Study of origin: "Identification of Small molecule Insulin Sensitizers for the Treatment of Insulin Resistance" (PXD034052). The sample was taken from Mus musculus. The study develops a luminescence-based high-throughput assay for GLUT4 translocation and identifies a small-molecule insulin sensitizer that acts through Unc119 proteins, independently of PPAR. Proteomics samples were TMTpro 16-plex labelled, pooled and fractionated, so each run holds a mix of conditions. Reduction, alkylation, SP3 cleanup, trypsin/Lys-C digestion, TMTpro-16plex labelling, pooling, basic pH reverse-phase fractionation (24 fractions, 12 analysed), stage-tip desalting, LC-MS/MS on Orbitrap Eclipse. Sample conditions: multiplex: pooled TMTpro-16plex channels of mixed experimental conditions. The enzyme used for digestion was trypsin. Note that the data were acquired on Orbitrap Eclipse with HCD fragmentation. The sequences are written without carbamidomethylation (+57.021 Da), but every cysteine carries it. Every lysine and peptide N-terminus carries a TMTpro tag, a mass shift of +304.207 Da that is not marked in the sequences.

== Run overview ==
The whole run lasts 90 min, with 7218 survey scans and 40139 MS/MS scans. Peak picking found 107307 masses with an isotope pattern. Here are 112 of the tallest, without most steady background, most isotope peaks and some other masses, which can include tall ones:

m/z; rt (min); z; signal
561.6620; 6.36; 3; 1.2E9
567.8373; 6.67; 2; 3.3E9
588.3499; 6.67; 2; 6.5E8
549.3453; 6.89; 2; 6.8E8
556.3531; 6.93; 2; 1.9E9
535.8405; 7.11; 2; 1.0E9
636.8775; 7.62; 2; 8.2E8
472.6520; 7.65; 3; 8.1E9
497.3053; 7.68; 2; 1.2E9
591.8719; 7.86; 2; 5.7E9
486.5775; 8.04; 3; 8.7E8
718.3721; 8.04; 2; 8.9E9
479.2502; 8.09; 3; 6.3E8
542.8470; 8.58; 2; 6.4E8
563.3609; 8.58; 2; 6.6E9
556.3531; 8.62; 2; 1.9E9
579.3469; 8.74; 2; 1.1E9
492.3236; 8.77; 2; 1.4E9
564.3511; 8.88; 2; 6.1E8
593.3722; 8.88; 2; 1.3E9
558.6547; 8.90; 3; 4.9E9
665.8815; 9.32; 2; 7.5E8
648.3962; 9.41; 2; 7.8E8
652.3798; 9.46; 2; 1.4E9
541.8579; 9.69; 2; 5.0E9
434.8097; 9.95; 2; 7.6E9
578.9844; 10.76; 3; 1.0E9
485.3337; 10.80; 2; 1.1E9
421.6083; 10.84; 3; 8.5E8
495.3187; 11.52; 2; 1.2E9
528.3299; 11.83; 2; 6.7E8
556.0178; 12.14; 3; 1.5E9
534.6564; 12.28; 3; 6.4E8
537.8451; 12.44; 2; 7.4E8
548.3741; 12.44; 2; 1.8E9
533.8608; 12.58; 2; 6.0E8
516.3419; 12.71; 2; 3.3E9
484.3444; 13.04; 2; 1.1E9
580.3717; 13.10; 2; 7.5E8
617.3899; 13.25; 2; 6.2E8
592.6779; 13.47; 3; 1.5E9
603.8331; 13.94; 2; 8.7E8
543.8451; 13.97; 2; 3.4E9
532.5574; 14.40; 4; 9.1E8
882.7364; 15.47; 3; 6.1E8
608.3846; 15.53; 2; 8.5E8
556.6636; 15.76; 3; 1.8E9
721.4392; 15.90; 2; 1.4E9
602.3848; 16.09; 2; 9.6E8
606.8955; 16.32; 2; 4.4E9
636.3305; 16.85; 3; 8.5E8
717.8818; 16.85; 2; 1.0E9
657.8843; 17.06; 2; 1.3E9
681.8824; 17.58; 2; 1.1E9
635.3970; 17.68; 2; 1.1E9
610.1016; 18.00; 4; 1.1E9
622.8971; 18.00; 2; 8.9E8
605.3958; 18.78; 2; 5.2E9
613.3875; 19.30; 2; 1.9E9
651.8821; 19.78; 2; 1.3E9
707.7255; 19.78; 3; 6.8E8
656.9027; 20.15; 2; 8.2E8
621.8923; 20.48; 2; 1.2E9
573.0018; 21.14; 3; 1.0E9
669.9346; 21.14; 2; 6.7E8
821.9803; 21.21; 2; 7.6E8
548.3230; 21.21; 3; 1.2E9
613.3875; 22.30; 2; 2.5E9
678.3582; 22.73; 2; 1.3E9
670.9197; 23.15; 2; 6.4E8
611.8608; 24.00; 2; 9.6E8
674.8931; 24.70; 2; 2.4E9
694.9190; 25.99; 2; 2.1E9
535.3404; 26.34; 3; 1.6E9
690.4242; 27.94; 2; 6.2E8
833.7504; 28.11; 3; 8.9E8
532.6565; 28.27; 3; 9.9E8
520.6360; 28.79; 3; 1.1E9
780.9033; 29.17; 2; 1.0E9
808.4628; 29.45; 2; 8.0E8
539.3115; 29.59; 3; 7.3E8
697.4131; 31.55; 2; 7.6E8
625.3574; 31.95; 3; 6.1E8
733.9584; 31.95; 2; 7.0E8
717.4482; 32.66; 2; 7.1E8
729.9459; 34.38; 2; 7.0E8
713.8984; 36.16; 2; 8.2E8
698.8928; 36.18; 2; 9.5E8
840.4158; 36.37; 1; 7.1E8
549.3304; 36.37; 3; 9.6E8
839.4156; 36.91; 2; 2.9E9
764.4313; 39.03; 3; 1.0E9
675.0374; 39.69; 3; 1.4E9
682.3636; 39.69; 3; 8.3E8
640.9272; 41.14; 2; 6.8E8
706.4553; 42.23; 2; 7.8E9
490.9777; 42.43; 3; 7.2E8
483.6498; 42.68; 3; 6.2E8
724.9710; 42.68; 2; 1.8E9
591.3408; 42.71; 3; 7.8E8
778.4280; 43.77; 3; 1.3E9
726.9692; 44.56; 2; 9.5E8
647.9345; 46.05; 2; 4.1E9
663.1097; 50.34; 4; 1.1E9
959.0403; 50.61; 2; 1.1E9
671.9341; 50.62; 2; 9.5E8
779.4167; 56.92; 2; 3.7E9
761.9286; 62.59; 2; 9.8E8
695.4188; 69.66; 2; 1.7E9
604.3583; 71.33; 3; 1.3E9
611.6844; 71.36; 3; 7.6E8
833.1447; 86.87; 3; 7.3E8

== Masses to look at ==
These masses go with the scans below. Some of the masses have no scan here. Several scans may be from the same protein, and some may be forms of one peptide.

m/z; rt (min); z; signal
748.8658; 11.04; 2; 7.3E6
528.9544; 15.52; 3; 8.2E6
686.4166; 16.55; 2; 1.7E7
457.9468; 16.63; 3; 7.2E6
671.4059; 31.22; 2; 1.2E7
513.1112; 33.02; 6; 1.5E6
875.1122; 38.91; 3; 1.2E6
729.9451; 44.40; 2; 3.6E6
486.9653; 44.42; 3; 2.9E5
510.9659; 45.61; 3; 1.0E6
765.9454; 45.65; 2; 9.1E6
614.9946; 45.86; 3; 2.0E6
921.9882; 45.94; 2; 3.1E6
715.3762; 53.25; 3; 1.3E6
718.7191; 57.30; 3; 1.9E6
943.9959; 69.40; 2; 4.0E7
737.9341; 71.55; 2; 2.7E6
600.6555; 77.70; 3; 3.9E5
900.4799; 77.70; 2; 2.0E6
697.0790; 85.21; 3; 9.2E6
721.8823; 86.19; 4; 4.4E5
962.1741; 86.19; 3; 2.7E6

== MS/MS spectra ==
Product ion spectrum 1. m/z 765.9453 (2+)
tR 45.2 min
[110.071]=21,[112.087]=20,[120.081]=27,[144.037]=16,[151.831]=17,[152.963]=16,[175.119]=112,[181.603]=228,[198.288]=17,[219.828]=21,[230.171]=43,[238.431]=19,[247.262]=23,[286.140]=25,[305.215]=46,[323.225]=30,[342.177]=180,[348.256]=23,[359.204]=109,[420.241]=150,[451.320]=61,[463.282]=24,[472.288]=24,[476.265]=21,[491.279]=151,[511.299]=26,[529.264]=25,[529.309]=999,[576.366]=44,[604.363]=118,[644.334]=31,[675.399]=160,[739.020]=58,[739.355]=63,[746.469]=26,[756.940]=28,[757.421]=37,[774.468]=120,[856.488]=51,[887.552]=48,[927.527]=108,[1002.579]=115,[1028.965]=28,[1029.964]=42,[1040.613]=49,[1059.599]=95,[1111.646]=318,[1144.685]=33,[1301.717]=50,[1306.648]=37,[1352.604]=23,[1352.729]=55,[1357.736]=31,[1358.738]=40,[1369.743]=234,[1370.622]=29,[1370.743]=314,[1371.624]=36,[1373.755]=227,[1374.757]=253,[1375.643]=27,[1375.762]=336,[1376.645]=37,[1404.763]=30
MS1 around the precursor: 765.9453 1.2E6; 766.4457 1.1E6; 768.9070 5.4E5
Leading candidate: DAIAVLDGIPSR, probability 0.99
From: Anaphase-promoting complex subunit 7 (Anapc7, Q9WVM3)
Labelled peaks: R-NH3 immonium = 112.087, y1 = 175.119, int. LDG = 286.140, cleaved tag = 305.215, y3-NH3 = 342.177, y3 = 359.204, b1 = 420.241, a2 = 463.282, y4 = 472.288, b2 = 491.279, y5-H2O = 511.299, y5 = 529.309, a3 = 576.366, b3 = 604.363, y6 = 644.334, b4 = 675.399, a5 = 746.469, p-H2O^2 = 756.940, y7 = 757.421, b5 = 774.468, y8 = 856.488, b6 = 887.552, y9 = 927.527, b7 = 1002.579, y10 = 1040.613, b8 = 1059.599, y11 = 1111.646

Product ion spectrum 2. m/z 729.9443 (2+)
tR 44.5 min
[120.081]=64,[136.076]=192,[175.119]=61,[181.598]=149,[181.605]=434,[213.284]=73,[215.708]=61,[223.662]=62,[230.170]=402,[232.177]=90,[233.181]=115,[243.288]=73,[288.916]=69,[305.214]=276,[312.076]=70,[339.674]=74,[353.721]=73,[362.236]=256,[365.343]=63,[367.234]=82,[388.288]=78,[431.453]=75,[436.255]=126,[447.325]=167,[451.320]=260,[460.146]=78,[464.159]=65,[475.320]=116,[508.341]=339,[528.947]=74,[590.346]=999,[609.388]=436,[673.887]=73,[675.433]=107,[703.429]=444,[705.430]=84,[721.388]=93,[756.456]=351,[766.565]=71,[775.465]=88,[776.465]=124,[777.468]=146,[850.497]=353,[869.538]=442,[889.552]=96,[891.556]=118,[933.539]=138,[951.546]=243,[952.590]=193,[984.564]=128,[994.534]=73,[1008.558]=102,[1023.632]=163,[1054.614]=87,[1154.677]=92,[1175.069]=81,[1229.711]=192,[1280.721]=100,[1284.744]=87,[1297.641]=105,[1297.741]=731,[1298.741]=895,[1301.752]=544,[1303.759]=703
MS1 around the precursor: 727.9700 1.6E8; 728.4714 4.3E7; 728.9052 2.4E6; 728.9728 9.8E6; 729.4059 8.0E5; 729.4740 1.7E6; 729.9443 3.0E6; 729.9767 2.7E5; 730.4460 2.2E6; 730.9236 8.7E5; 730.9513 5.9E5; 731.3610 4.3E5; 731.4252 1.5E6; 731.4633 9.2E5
Leading candidate: GIDIFTGK, probability 0.99
From: Eukaryotic translation initiation factor 5A-1 (Eif5a, P63242) (or a close relative)
Labelled peaks: F immonium = 120.081, cleaved tag = 305.214, b1 = 362.236, a2 = 447.325, y1 = 451.320, b2 = 475.320, y2 = 508.341, b3 = 590.346, y3 = 609.388, a4 = 675.433, b4 = 703.429, y4 = 756.456, b5 = 850.497, y5 = 869.538, b6-H2O = 933.539, b6 = 951.546, y6 = 984.564, b7 = 1008.558

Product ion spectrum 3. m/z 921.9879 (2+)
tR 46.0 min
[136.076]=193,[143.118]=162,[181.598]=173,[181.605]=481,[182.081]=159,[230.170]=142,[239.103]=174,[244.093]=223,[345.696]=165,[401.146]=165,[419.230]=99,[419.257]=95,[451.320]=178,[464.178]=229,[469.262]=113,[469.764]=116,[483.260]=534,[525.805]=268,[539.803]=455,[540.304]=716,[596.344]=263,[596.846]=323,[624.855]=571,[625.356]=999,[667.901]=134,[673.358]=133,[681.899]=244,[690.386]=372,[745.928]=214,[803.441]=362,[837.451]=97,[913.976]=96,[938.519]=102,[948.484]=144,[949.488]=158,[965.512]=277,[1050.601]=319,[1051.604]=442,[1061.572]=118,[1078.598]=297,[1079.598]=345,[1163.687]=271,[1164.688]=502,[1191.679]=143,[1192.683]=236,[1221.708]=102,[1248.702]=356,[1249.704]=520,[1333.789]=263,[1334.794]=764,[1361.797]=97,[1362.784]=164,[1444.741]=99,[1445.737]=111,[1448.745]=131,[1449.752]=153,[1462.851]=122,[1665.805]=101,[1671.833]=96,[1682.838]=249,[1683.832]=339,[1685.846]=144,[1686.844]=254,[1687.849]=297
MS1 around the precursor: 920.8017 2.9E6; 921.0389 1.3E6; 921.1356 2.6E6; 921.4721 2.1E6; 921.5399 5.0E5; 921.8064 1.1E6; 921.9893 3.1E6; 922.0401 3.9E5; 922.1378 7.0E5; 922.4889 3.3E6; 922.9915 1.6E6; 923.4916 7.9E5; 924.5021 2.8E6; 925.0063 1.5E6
Leading candidate: RNDFQLIGIQDGY, probability 0.99
From: Eukaryotic translation initiation factor 5A-1 (Eif5a, P63242)
Labelled peaks: Y immonium = 136.076, y1 = 182.081, y2 = 239.103, y4-H2O = 464.178, b6^2 = 539.803, b7^2 = 596.344, b7^2+i = 596.846, b8^2 = 624.855, b3-NH3 = 673.358, b3 = 690.386, b4 = 837.451, b5-NH3 = 948.484, b5-NH3+i = 949.488, b5 = 965.512, a6 = 1050.601, b6-NH3 = 1061.572, b6 = 1078.598, b6+i = 1079.598, a7 = 1163.687, b7 = 1191.679, b8 = 1248.702, b8+i = 1249.704, a9 = 1333.789, b9 = 1361.797

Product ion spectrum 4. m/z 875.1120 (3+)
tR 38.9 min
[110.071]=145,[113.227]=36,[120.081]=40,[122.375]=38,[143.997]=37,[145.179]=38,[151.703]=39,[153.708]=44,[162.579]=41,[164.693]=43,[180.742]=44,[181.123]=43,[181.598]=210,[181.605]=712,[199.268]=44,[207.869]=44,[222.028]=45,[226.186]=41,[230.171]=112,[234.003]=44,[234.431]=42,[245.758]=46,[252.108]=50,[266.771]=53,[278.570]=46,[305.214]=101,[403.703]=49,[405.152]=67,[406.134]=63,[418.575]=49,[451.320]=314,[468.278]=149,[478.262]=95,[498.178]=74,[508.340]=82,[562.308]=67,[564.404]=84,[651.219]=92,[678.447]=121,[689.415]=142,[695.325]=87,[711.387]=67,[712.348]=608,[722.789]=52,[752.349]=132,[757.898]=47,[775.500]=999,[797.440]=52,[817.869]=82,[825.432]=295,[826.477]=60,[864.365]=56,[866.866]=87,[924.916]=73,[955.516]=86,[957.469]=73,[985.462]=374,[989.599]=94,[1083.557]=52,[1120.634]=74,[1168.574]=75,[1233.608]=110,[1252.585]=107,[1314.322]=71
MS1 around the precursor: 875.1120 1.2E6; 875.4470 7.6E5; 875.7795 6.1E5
Leading candidate: YEDICPST(-h2o)HNMDVPNIK, probability 0.50 / YEDICPS(-h2o)THNMDVPNIK, probability 0.35
These differ only in where the modification sits.
From: Eukaryotic translation initiation factor 5A-1 (Eif5a, P63242) (or a close relative)
Labelled peaks, assuming the first: H immonium = 110.071, int. HN = 252.108, cleaved tag = 305.214, y1 = 451.320, b1 = 468.278, int. HNMD = 498.178, y2 = 564.404, y3 = 678.447, b9^2 = 695.325, b3 = 712.348, b10^2 = 752.349, y4 = 775.500, a4 = 797.440, b11^2 = 817.869, b4 = 825.432, b12-NH3^2 = 866.866, b13^2 = 924.916, a5 = 957.469, b5 = 985.462, y6 = 989.599, y7 = 1120.634, b8 = 1252.585

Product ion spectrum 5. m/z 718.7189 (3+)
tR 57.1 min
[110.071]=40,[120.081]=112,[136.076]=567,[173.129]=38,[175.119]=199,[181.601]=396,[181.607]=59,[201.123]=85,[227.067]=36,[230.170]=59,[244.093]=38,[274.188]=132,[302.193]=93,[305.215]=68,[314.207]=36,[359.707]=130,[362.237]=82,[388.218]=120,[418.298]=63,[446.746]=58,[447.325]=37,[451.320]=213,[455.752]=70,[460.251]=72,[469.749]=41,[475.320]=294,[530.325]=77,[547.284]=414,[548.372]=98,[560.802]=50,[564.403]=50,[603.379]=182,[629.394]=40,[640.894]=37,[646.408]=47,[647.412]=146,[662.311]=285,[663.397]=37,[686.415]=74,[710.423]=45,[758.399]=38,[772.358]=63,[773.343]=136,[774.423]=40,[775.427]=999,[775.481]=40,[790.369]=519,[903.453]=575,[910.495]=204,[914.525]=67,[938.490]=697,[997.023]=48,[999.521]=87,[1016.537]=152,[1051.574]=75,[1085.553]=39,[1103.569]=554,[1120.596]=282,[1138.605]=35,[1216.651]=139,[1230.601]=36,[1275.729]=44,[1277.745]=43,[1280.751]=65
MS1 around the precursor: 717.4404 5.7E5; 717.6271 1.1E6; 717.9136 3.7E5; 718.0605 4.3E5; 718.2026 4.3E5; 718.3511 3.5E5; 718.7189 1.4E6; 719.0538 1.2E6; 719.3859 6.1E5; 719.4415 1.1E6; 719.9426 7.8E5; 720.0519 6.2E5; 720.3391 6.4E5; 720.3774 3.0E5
Leading candidate: GIQDGYLSLLQDSGEVR, probability 0.99
From: Eukaryotic translation initiation factor 5A-1 (Eif5a, P63242)
Labelled peaks: Y immonium = 136.076, int. LS-CO = 173.129, y1 = 175.119, int. LS = 201.123, int. QD = 244.093, y2 = 274.188, cleaved tag = 305.215, int. LSL = 314.207, b1 = 362.237, a2 = 447.325, y4 = 460.251, b2 = 475.320, y5 = 547.284, b3 = 603.379, y6 = 662.311, b5-NH3 = 758.399, y7-H2O = 772.358, y7-NH3 = 773.343, b5 = 775.427, y7 = 790.369, y8 = 903.453, a6 = 910.495, b6 = 938.490, y9 = 1016.537, b7 = 1051.574, y10-H2O = 1085.553, y10 = 1103.569, b8-H2O = 1120.596, b8 = 1138.605, y11 = 1216.651

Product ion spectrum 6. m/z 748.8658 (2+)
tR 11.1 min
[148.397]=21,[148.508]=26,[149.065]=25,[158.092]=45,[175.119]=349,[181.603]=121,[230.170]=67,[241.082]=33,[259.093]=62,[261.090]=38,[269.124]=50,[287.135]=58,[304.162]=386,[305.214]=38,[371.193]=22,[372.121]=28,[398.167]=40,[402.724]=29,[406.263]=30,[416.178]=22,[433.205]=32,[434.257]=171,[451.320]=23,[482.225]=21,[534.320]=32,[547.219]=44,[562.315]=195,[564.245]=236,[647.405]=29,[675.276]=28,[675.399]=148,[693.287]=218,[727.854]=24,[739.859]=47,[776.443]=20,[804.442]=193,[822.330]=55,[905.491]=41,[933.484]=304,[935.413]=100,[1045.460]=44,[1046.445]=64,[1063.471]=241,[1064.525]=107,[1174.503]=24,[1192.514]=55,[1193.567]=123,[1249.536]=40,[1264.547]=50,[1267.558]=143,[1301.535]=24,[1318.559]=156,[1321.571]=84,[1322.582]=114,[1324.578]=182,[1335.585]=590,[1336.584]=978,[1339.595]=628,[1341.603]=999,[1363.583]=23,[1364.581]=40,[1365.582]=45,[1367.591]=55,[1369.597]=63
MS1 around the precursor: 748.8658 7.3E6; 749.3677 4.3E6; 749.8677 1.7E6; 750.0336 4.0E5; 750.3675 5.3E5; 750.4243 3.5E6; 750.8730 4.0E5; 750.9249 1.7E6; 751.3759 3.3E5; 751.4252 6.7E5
Leading candidate: EQLEEMEER, probability 0.99
From: Syncoilin (Sync, Q9EPM5)
Labelled peaks: y1-NH3 = 158.092, y1 = 175.119, y2-NH3 = 287.135, y2 = 304.162, cleaved tag = 305.214, int. QLE = 371.193, a1 = 406.263, y3-NH3 = 416.178, y3 = 433.205, b1 = 434.257, a2 = 534.320, y4-NH3 = 547.219, b2 = 562.315, y4 = 564.245, a3 = 647.405, y5-H2O = 675.276, b3 = 675.399, y5 = 693.287, p-H2O^2 = 739.859, a4 = 776.443, b4 = 804.442, y6 = 822.330, a5 = 905.491, b5 = 933.484, y7 = 935.413, y8-H2O = 1045.460, y8-NH3 = 1046.445, y8 = 1063.471, b6 = 1064.525, b7 = 1193.567

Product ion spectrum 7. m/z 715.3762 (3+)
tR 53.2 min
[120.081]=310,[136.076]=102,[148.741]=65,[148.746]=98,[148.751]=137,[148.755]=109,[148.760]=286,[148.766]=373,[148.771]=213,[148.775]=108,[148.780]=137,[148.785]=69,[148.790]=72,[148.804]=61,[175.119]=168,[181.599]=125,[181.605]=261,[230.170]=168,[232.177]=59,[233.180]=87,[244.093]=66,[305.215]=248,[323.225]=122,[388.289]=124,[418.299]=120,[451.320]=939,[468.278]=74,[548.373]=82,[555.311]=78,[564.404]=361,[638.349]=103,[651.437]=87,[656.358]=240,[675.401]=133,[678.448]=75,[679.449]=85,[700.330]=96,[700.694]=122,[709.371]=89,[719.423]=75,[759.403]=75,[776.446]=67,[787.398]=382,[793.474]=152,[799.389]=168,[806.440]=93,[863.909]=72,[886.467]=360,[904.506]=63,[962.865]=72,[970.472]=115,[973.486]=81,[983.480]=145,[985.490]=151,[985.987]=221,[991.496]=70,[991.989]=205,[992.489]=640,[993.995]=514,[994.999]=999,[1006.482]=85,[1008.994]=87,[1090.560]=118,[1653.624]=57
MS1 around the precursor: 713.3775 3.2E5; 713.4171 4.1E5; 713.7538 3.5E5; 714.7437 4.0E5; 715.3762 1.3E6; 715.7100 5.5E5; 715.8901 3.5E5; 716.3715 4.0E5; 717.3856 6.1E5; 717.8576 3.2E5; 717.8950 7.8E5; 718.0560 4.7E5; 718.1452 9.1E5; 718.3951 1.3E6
Leading candidate: YSTMVFGMQ(deam)DNLK with an M+1 precursor, probability 0.85
From: Fucose-1-phosphate guanylyltransferase (Fpgt, G5E8F4)
Labelled peaks: F immonium = 120.081, Y immonium = 136.076, cleaved tag = 305.215, y1 = 451.320, b1 = 468.278, b2 = 555.311, y2 = 564.404, b3-H2O = 638.349, b3 = 656.358, y3 = 678.448, y3+i = 679.449, p-NH3^3 = 709.371, a4 = 759.403, y4-NH3 = 776.446, b4 = 787.398, y4 = 793.474, b5 = 886.467, y5-H2O = 904.506, b7 = 1090.560

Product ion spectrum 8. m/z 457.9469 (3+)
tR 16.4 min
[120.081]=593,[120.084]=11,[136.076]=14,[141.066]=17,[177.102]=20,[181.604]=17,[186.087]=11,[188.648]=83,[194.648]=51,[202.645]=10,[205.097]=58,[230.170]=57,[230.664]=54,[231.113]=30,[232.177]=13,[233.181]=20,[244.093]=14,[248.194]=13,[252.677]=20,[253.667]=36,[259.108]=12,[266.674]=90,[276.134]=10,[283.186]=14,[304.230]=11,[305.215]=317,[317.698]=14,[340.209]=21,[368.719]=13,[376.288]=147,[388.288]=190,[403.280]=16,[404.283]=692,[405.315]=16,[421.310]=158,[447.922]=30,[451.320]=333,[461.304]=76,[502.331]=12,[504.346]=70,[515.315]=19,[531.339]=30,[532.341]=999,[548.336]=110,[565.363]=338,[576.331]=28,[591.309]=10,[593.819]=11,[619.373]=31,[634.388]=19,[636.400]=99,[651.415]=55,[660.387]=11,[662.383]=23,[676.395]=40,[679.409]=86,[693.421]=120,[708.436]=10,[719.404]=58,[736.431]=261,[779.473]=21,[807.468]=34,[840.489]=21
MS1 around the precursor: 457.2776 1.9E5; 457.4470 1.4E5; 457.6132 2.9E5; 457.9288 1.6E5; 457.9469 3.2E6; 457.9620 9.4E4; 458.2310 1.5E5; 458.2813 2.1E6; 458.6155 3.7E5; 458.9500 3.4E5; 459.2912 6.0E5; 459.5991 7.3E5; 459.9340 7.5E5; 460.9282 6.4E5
Leading candidate: VQFGANK, probability 0.99
From: Ubiquitin-conjugating enzyme E2 Q1 (Ube2q1, Q7TSS2) (or a close relative)
Labelled peaks: F immonium = 120.081, int. FG-CO = 177.102, int. AN = 186.087, int. FG = 205.097, int. QF = 276.134, y2^2 = 283.186, cleaved tag = 305.215, a1 = 376.288, b1 = 404.283, y1 = 451.320, a2 = 504.346, b2-NH3 = 515.315, b2 = 532.341, y2-NH3 = 548.336, y2 = 565.363, y3-NH3 = 619.373, y3 = 636.400, a3 = 651.415, b3-NH3 = 662.383, y4-NH3 = 676.395, b3 = 679.409, y4 = 693.421, a4 = 708.436, b4-NH3 = 719.404, b4 = 736.431, a5 = 779.473, b5 = 807.468, y5 = 840.489

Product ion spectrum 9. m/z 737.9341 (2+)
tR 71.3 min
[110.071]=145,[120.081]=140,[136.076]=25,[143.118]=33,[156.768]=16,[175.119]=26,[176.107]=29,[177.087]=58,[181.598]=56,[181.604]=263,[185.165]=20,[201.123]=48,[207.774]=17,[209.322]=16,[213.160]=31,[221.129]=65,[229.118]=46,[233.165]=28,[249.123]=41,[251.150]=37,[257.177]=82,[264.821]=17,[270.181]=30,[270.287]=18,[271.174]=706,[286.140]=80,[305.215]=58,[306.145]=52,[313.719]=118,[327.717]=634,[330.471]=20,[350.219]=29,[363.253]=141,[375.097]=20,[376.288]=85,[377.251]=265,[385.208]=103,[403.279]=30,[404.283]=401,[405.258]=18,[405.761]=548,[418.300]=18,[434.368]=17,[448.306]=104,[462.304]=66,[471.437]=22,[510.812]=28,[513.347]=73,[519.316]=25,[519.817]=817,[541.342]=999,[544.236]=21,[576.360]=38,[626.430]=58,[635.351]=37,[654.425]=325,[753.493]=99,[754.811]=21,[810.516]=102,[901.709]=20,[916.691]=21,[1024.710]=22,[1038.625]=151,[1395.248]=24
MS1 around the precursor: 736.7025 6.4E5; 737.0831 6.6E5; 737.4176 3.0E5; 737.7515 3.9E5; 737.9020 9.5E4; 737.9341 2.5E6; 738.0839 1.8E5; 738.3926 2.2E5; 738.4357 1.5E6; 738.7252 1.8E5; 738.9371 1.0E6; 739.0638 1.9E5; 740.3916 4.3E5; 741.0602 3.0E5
Leading candidate: VHLVGIDIFTG, probability 0.99
From: Eukaryotic translation initiation factor 5A-1 (Eif5a, P63242) (or a close relative)
Labelled peaks: H immonium = 110.071, F immonium = 120.081, y2 = 177.087, int. LV-CO = 185.165, int. ID-CO = 201.123, int. LV = 213.160, int. FT-CO = 221.129, int. ID = 229.118, int. FT = 249.123, int. HL = 251.150, int. LVG = 270.181, int. GID = 286.140, cleaved tag = 305.215, y3-H2O = 306.145, int. HLV = 350.219, a1 = 376.288, int. VGID = 385.208, b1 = 404.283, b5^2 = 405.761, b6^2 = 462.304, b7-H2O^2 = 510.812, a2 = 513.347, b7^2 = 519.817, b2 = 541.342, b8^2 = 576.360, a3 = 626.430, b3 = 654.425, b4 = 753.493, b5 = 810.516, b7 = 1038.625

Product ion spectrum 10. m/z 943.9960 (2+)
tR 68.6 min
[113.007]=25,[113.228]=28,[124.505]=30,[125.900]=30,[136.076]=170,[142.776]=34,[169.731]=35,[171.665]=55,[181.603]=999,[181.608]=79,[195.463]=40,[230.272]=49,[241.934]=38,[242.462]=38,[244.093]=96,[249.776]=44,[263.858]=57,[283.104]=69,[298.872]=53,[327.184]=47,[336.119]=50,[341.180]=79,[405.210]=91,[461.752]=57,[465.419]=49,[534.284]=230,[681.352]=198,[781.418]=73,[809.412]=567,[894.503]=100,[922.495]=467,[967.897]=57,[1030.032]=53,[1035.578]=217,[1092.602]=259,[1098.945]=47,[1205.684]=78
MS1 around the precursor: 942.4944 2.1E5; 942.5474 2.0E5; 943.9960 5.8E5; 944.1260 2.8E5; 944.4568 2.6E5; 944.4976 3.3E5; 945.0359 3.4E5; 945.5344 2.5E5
Leading candidate: NDFQLIGIQDGYLS, probability 0.99
From: Eukaryotic translation initiation factor 5A-1 (Eif5a, P63242)
Labelled peaks: Y immonium = 136.076, int. QD = 244.093, int. DGY = 336.119, b2 = 534.284, b3 = 681.352, a4 = 781.418, b4 = 809.412, a5 = 894.503, b5 = 922.495, b6 = 1035.578, b7 = 1092.602, b8 = 1205.684

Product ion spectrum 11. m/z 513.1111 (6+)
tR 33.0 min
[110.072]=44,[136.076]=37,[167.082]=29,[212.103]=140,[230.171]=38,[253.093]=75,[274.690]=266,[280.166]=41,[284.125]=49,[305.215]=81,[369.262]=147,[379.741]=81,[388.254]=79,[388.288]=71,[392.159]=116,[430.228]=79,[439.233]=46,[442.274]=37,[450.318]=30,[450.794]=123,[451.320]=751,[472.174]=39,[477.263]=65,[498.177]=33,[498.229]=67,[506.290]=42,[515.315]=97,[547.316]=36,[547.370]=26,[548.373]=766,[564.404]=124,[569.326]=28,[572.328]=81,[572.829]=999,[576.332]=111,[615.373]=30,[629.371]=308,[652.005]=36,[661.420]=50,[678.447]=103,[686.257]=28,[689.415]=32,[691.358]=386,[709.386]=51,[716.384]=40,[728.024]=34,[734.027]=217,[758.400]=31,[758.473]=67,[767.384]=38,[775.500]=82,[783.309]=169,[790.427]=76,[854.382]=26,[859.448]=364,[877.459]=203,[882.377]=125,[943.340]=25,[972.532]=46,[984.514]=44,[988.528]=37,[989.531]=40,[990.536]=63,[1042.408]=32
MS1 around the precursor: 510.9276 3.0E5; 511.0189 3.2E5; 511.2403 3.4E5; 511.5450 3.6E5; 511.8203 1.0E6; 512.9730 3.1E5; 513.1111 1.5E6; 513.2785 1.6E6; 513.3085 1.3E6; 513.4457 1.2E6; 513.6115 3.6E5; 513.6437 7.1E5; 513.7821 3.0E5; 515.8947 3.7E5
Leading candidate: KYEDICPSTHNMDVPNIK, probability 0.99
From: Eukaryotic translation initiation factor 5A-1 (Eif5a, P63242) (or a close relative)
Labelled peaks: H immonium = 110.072, Y immonium = 136.076, int. PN = 212.103, cleaved tag = 305.215, b1^2 = 369.262, y4-NH3^2 = 379.741, y4^2 = 388.254, b2^2 = 450.794, y1 = 451.320, int. HNMD = 498.177, b3^2 = 515.315, y2 = 564.404, b4^2 = 572.829, b5^2 = 629.371, b11^3 = 652.005, y3-NH3 = 661.420, y3 = 678.447, b6^2 = 709.386, b13^3 = 734.027, y4-NH3 = 758.473, y4 = 775.500

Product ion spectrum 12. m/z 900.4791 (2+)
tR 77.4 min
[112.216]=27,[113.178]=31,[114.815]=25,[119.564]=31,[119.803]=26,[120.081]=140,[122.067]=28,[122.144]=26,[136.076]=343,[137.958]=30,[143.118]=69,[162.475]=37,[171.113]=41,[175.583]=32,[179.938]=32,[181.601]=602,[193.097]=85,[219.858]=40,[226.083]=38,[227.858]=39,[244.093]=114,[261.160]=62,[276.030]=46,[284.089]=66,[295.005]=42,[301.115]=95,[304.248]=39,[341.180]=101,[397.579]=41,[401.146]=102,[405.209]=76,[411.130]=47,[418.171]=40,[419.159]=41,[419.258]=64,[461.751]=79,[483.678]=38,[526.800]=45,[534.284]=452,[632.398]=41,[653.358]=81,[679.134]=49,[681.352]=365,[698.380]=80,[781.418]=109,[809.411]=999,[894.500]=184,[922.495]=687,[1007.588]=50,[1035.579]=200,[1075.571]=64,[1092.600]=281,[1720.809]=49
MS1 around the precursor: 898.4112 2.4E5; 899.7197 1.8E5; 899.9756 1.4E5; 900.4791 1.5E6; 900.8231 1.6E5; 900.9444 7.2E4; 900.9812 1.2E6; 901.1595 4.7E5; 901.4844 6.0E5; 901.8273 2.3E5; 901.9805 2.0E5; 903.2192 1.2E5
Against scan 10, the neutral mass is about 87.03 Da lighter. The peaks in common include scan 10's b2, b3, b4, b5, b6 and b7.
Leading candidate: NDFQLIGIQDGYL, probability 0.99
From: Eukaryotic translation initiation factor 5A-1 (Eif5a, P63242)
Labelled peaks: F immonium = 120.081, Y immonium = 136.076, int. IG-CO = 143.118, int. IG = 171.113, int. QD = 244.093, int. QDG = 301.115, b1 = 419.258, b2 = 534.284, a3 = 653.358, b3 = 681.352, a4 = 781.418, b4 = 809.411, a5 = 894.500, b5 = 922.495, a6 = 1007.588, b6 = 1035.579, b7-NH3 = 1075.571, b7 = 1092.600

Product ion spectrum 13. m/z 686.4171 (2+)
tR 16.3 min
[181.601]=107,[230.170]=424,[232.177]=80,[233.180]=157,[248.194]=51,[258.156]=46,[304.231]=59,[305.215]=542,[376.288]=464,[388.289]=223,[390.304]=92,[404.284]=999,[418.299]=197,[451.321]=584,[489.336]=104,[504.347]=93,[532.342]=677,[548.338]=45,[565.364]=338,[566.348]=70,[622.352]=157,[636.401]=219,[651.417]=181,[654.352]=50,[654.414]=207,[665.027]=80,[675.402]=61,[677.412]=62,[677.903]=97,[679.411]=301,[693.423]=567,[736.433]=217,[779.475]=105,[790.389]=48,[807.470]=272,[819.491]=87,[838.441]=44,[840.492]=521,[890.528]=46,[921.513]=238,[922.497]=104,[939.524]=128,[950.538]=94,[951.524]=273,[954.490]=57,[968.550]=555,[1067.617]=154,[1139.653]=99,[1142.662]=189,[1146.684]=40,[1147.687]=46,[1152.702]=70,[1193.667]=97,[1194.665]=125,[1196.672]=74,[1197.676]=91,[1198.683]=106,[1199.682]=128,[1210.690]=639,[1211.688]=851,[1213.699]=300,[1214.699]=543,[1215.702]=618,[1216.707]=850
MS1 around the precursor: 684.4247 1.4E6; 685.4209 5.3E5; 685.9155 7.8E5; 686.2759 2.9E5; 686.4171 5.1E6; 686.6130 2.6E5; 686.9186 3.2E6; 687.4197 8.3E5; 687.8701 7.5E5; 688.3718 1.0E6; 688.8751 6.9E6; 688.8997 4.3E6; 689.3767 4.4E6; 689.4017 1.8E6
The same neutral mass as scan 8, at another charge and at about the same time. Shared peaks include that scan's b3, b4, b5, y1, y2, y3, y4 and y5.
Leading candidate: VQFGANK, probability 0.99
From: Ubiquitin-conjugating enzyme E2 Q1 (Ube2q1, Q7TSS2) (or a close relative)
Labelled peaks: cleaved tag = 305.215, a1 = 376.288, b1 = 404.284, y1 = 451.321, a2 = 504.347, b2 = 532.342, y2-NH3 = 548.338, y2 = 565.364, y3 = 636.401, a3 = 651.417, p-H2O^2 = 677.412, p-NH3^2 = 677.903, b3 = 679.411, y4 = 693.423, b4 = 736.433, a5 = 779.475, b5 = 807.470, y5 = 840.492, b6 = 921.513, y6-NH3 = 951.524, y6 = 968.550

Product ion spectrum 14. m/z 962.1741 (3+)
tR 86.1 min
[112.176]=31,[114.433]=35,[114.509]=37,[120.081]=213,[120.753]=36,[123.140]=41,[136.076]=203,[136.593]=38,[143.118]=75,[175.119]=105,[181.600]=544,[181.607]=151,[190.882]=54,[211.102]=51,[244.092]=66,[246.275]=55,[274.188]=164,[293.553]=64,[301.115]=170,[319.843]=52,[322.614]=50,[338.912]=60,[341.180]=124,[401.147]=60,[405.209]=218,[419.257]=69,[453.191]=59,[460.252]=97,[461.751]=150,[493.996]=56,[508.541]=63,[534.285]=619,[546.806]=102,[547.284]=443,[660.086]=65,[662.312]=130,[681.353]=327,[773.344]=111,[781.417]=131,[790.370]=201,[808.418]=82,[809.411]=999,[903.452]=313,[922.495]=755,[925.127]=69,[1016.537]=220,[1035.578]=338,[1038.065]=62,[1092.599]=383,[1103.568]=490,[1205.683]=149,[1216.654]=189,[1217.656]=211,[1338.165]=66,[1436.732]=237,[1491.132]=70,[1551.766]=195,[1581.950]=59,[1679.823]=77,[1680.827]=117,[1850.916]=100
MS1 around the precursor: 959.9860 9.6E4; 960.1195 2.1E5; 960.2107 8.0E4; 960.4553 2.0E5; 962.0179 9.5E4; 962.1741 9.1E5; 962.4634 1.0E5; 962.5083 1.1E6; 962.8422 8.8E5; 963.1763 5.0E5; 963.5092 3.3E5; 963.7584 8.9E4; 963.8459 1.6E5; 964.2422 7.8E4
Relative to scan 5, the neutral mass is about 730.37 Da heavier. Recurring here: that scan's y4, y5, y6, y7, y8, y9, y10 and y11. Moved by the same mass: scan 5's b1 to 1092.599 (b7 here), b2 to 1205.683 (b8 here).
Leading candidate: NDFQLIGIQDGYLSLLQDSGEVR, probability 0.99
From: Eukaryotic translation initiation factor 5A-1 (Eif5a, P63242)
Labelled peaks: F immonium = 120.081, Y immonium = 136.076, y1 = 175.119, int. QD = 244.092, y2 = 274.188, int. QDG = 301.115, b1 = 419.257, y4 = 460.252, b2 = 534.285, y5 = 547.284, y6 = 662.312, b3 = 681.353, y7-NH3 = 773.344, a4 = 781.417, y7 = 790.370, b4 = 809.411, y8 = 903.452, b5 = 922.495, y9 = 1016.537, b6 = 1035.578, b7 = 1092.599, y10 = 1103.568, b8 = 1205.683, y11 = 1216.654, y11+i = 1217.656, y13 = 1436.732, y14 = 1551.766, y15 = 1679.823, y15+i = 1680.827

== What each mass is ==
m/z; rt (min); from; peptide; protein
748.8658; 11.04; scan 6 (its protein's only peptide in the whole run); EQLEEMEER; Sync (rests on one peptide)
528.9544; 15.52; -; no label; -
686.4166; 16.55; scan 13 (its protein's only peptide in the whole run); VQFGANK; Ube2q1 (or a close relative) (rests on one peptide)
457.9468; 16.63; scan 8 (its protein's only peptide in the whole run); VQFGANK; Ube2q1 (or a close relative) (rests on one peptide)
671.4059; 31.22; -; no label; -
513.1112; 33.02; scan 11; KYEDICPSTHNMDVPNIK; Eif5a (or a close relative)
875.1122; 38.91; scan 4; YEDICPST(-h2o)HNMDVPNIK (site uncertain); Eif5a (or a close relative)
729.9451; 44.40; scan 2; GIDIFTGK; Eif5a (or a close relative)
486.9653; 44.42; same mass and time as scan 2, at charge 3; GIDIFTGK; Eif5a (or a close relative)
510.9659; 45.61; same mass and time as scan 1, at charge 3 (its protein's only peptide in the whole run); DAIAVLDGIPSR; Anapc7 (rests on one peptide)
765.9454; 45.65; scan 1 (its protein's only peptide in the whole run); DAIAVLDGIPSR; Anapc7 (rests on one peptide)
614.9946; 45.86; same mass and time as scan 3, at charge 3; RNDFQLIGIQDGY; Eif5a
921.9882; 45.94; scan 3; RNDFQLIGIQDGY; Eif5a
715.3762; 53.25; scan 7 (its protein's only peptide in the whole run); YSTMVFGMQ(deam)DNLK with an M+1 precursor; Fpgt (rests on one peptide)
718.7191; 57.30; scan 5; GIQDGYLSLLQDSGEVR; Eif5a
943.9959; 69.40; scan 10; NDFQLIGIQDGYLS; Eif5a
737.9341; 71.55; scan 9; VHLVGIDIFTG; Eif5a (or a close relative)
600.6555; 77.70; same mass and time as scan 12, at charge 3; NDFQLIGIQDGYL; Eif5a
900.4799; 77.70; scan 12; NDFQLIGIQDGYL; Eif5a
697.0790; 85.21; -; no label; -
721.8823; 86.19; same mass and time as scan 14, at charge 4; NDFQLIGIQDGYLSLLQDSGEVR; Eif5a
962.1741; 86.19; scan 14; NDFQLIGIQDGYLSLLQDSGEVR; Eif5a

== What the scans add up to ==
- Scans 2, 3, 4, 5, 9, 10, 11, 12 and 14: 9 peptides of Eukaryotic translation initiation factor 5A-1 (Eif5a, P63242). These scans cover residues 56-109 of its 154 residues. 4 of the peptides could also come from a close relative.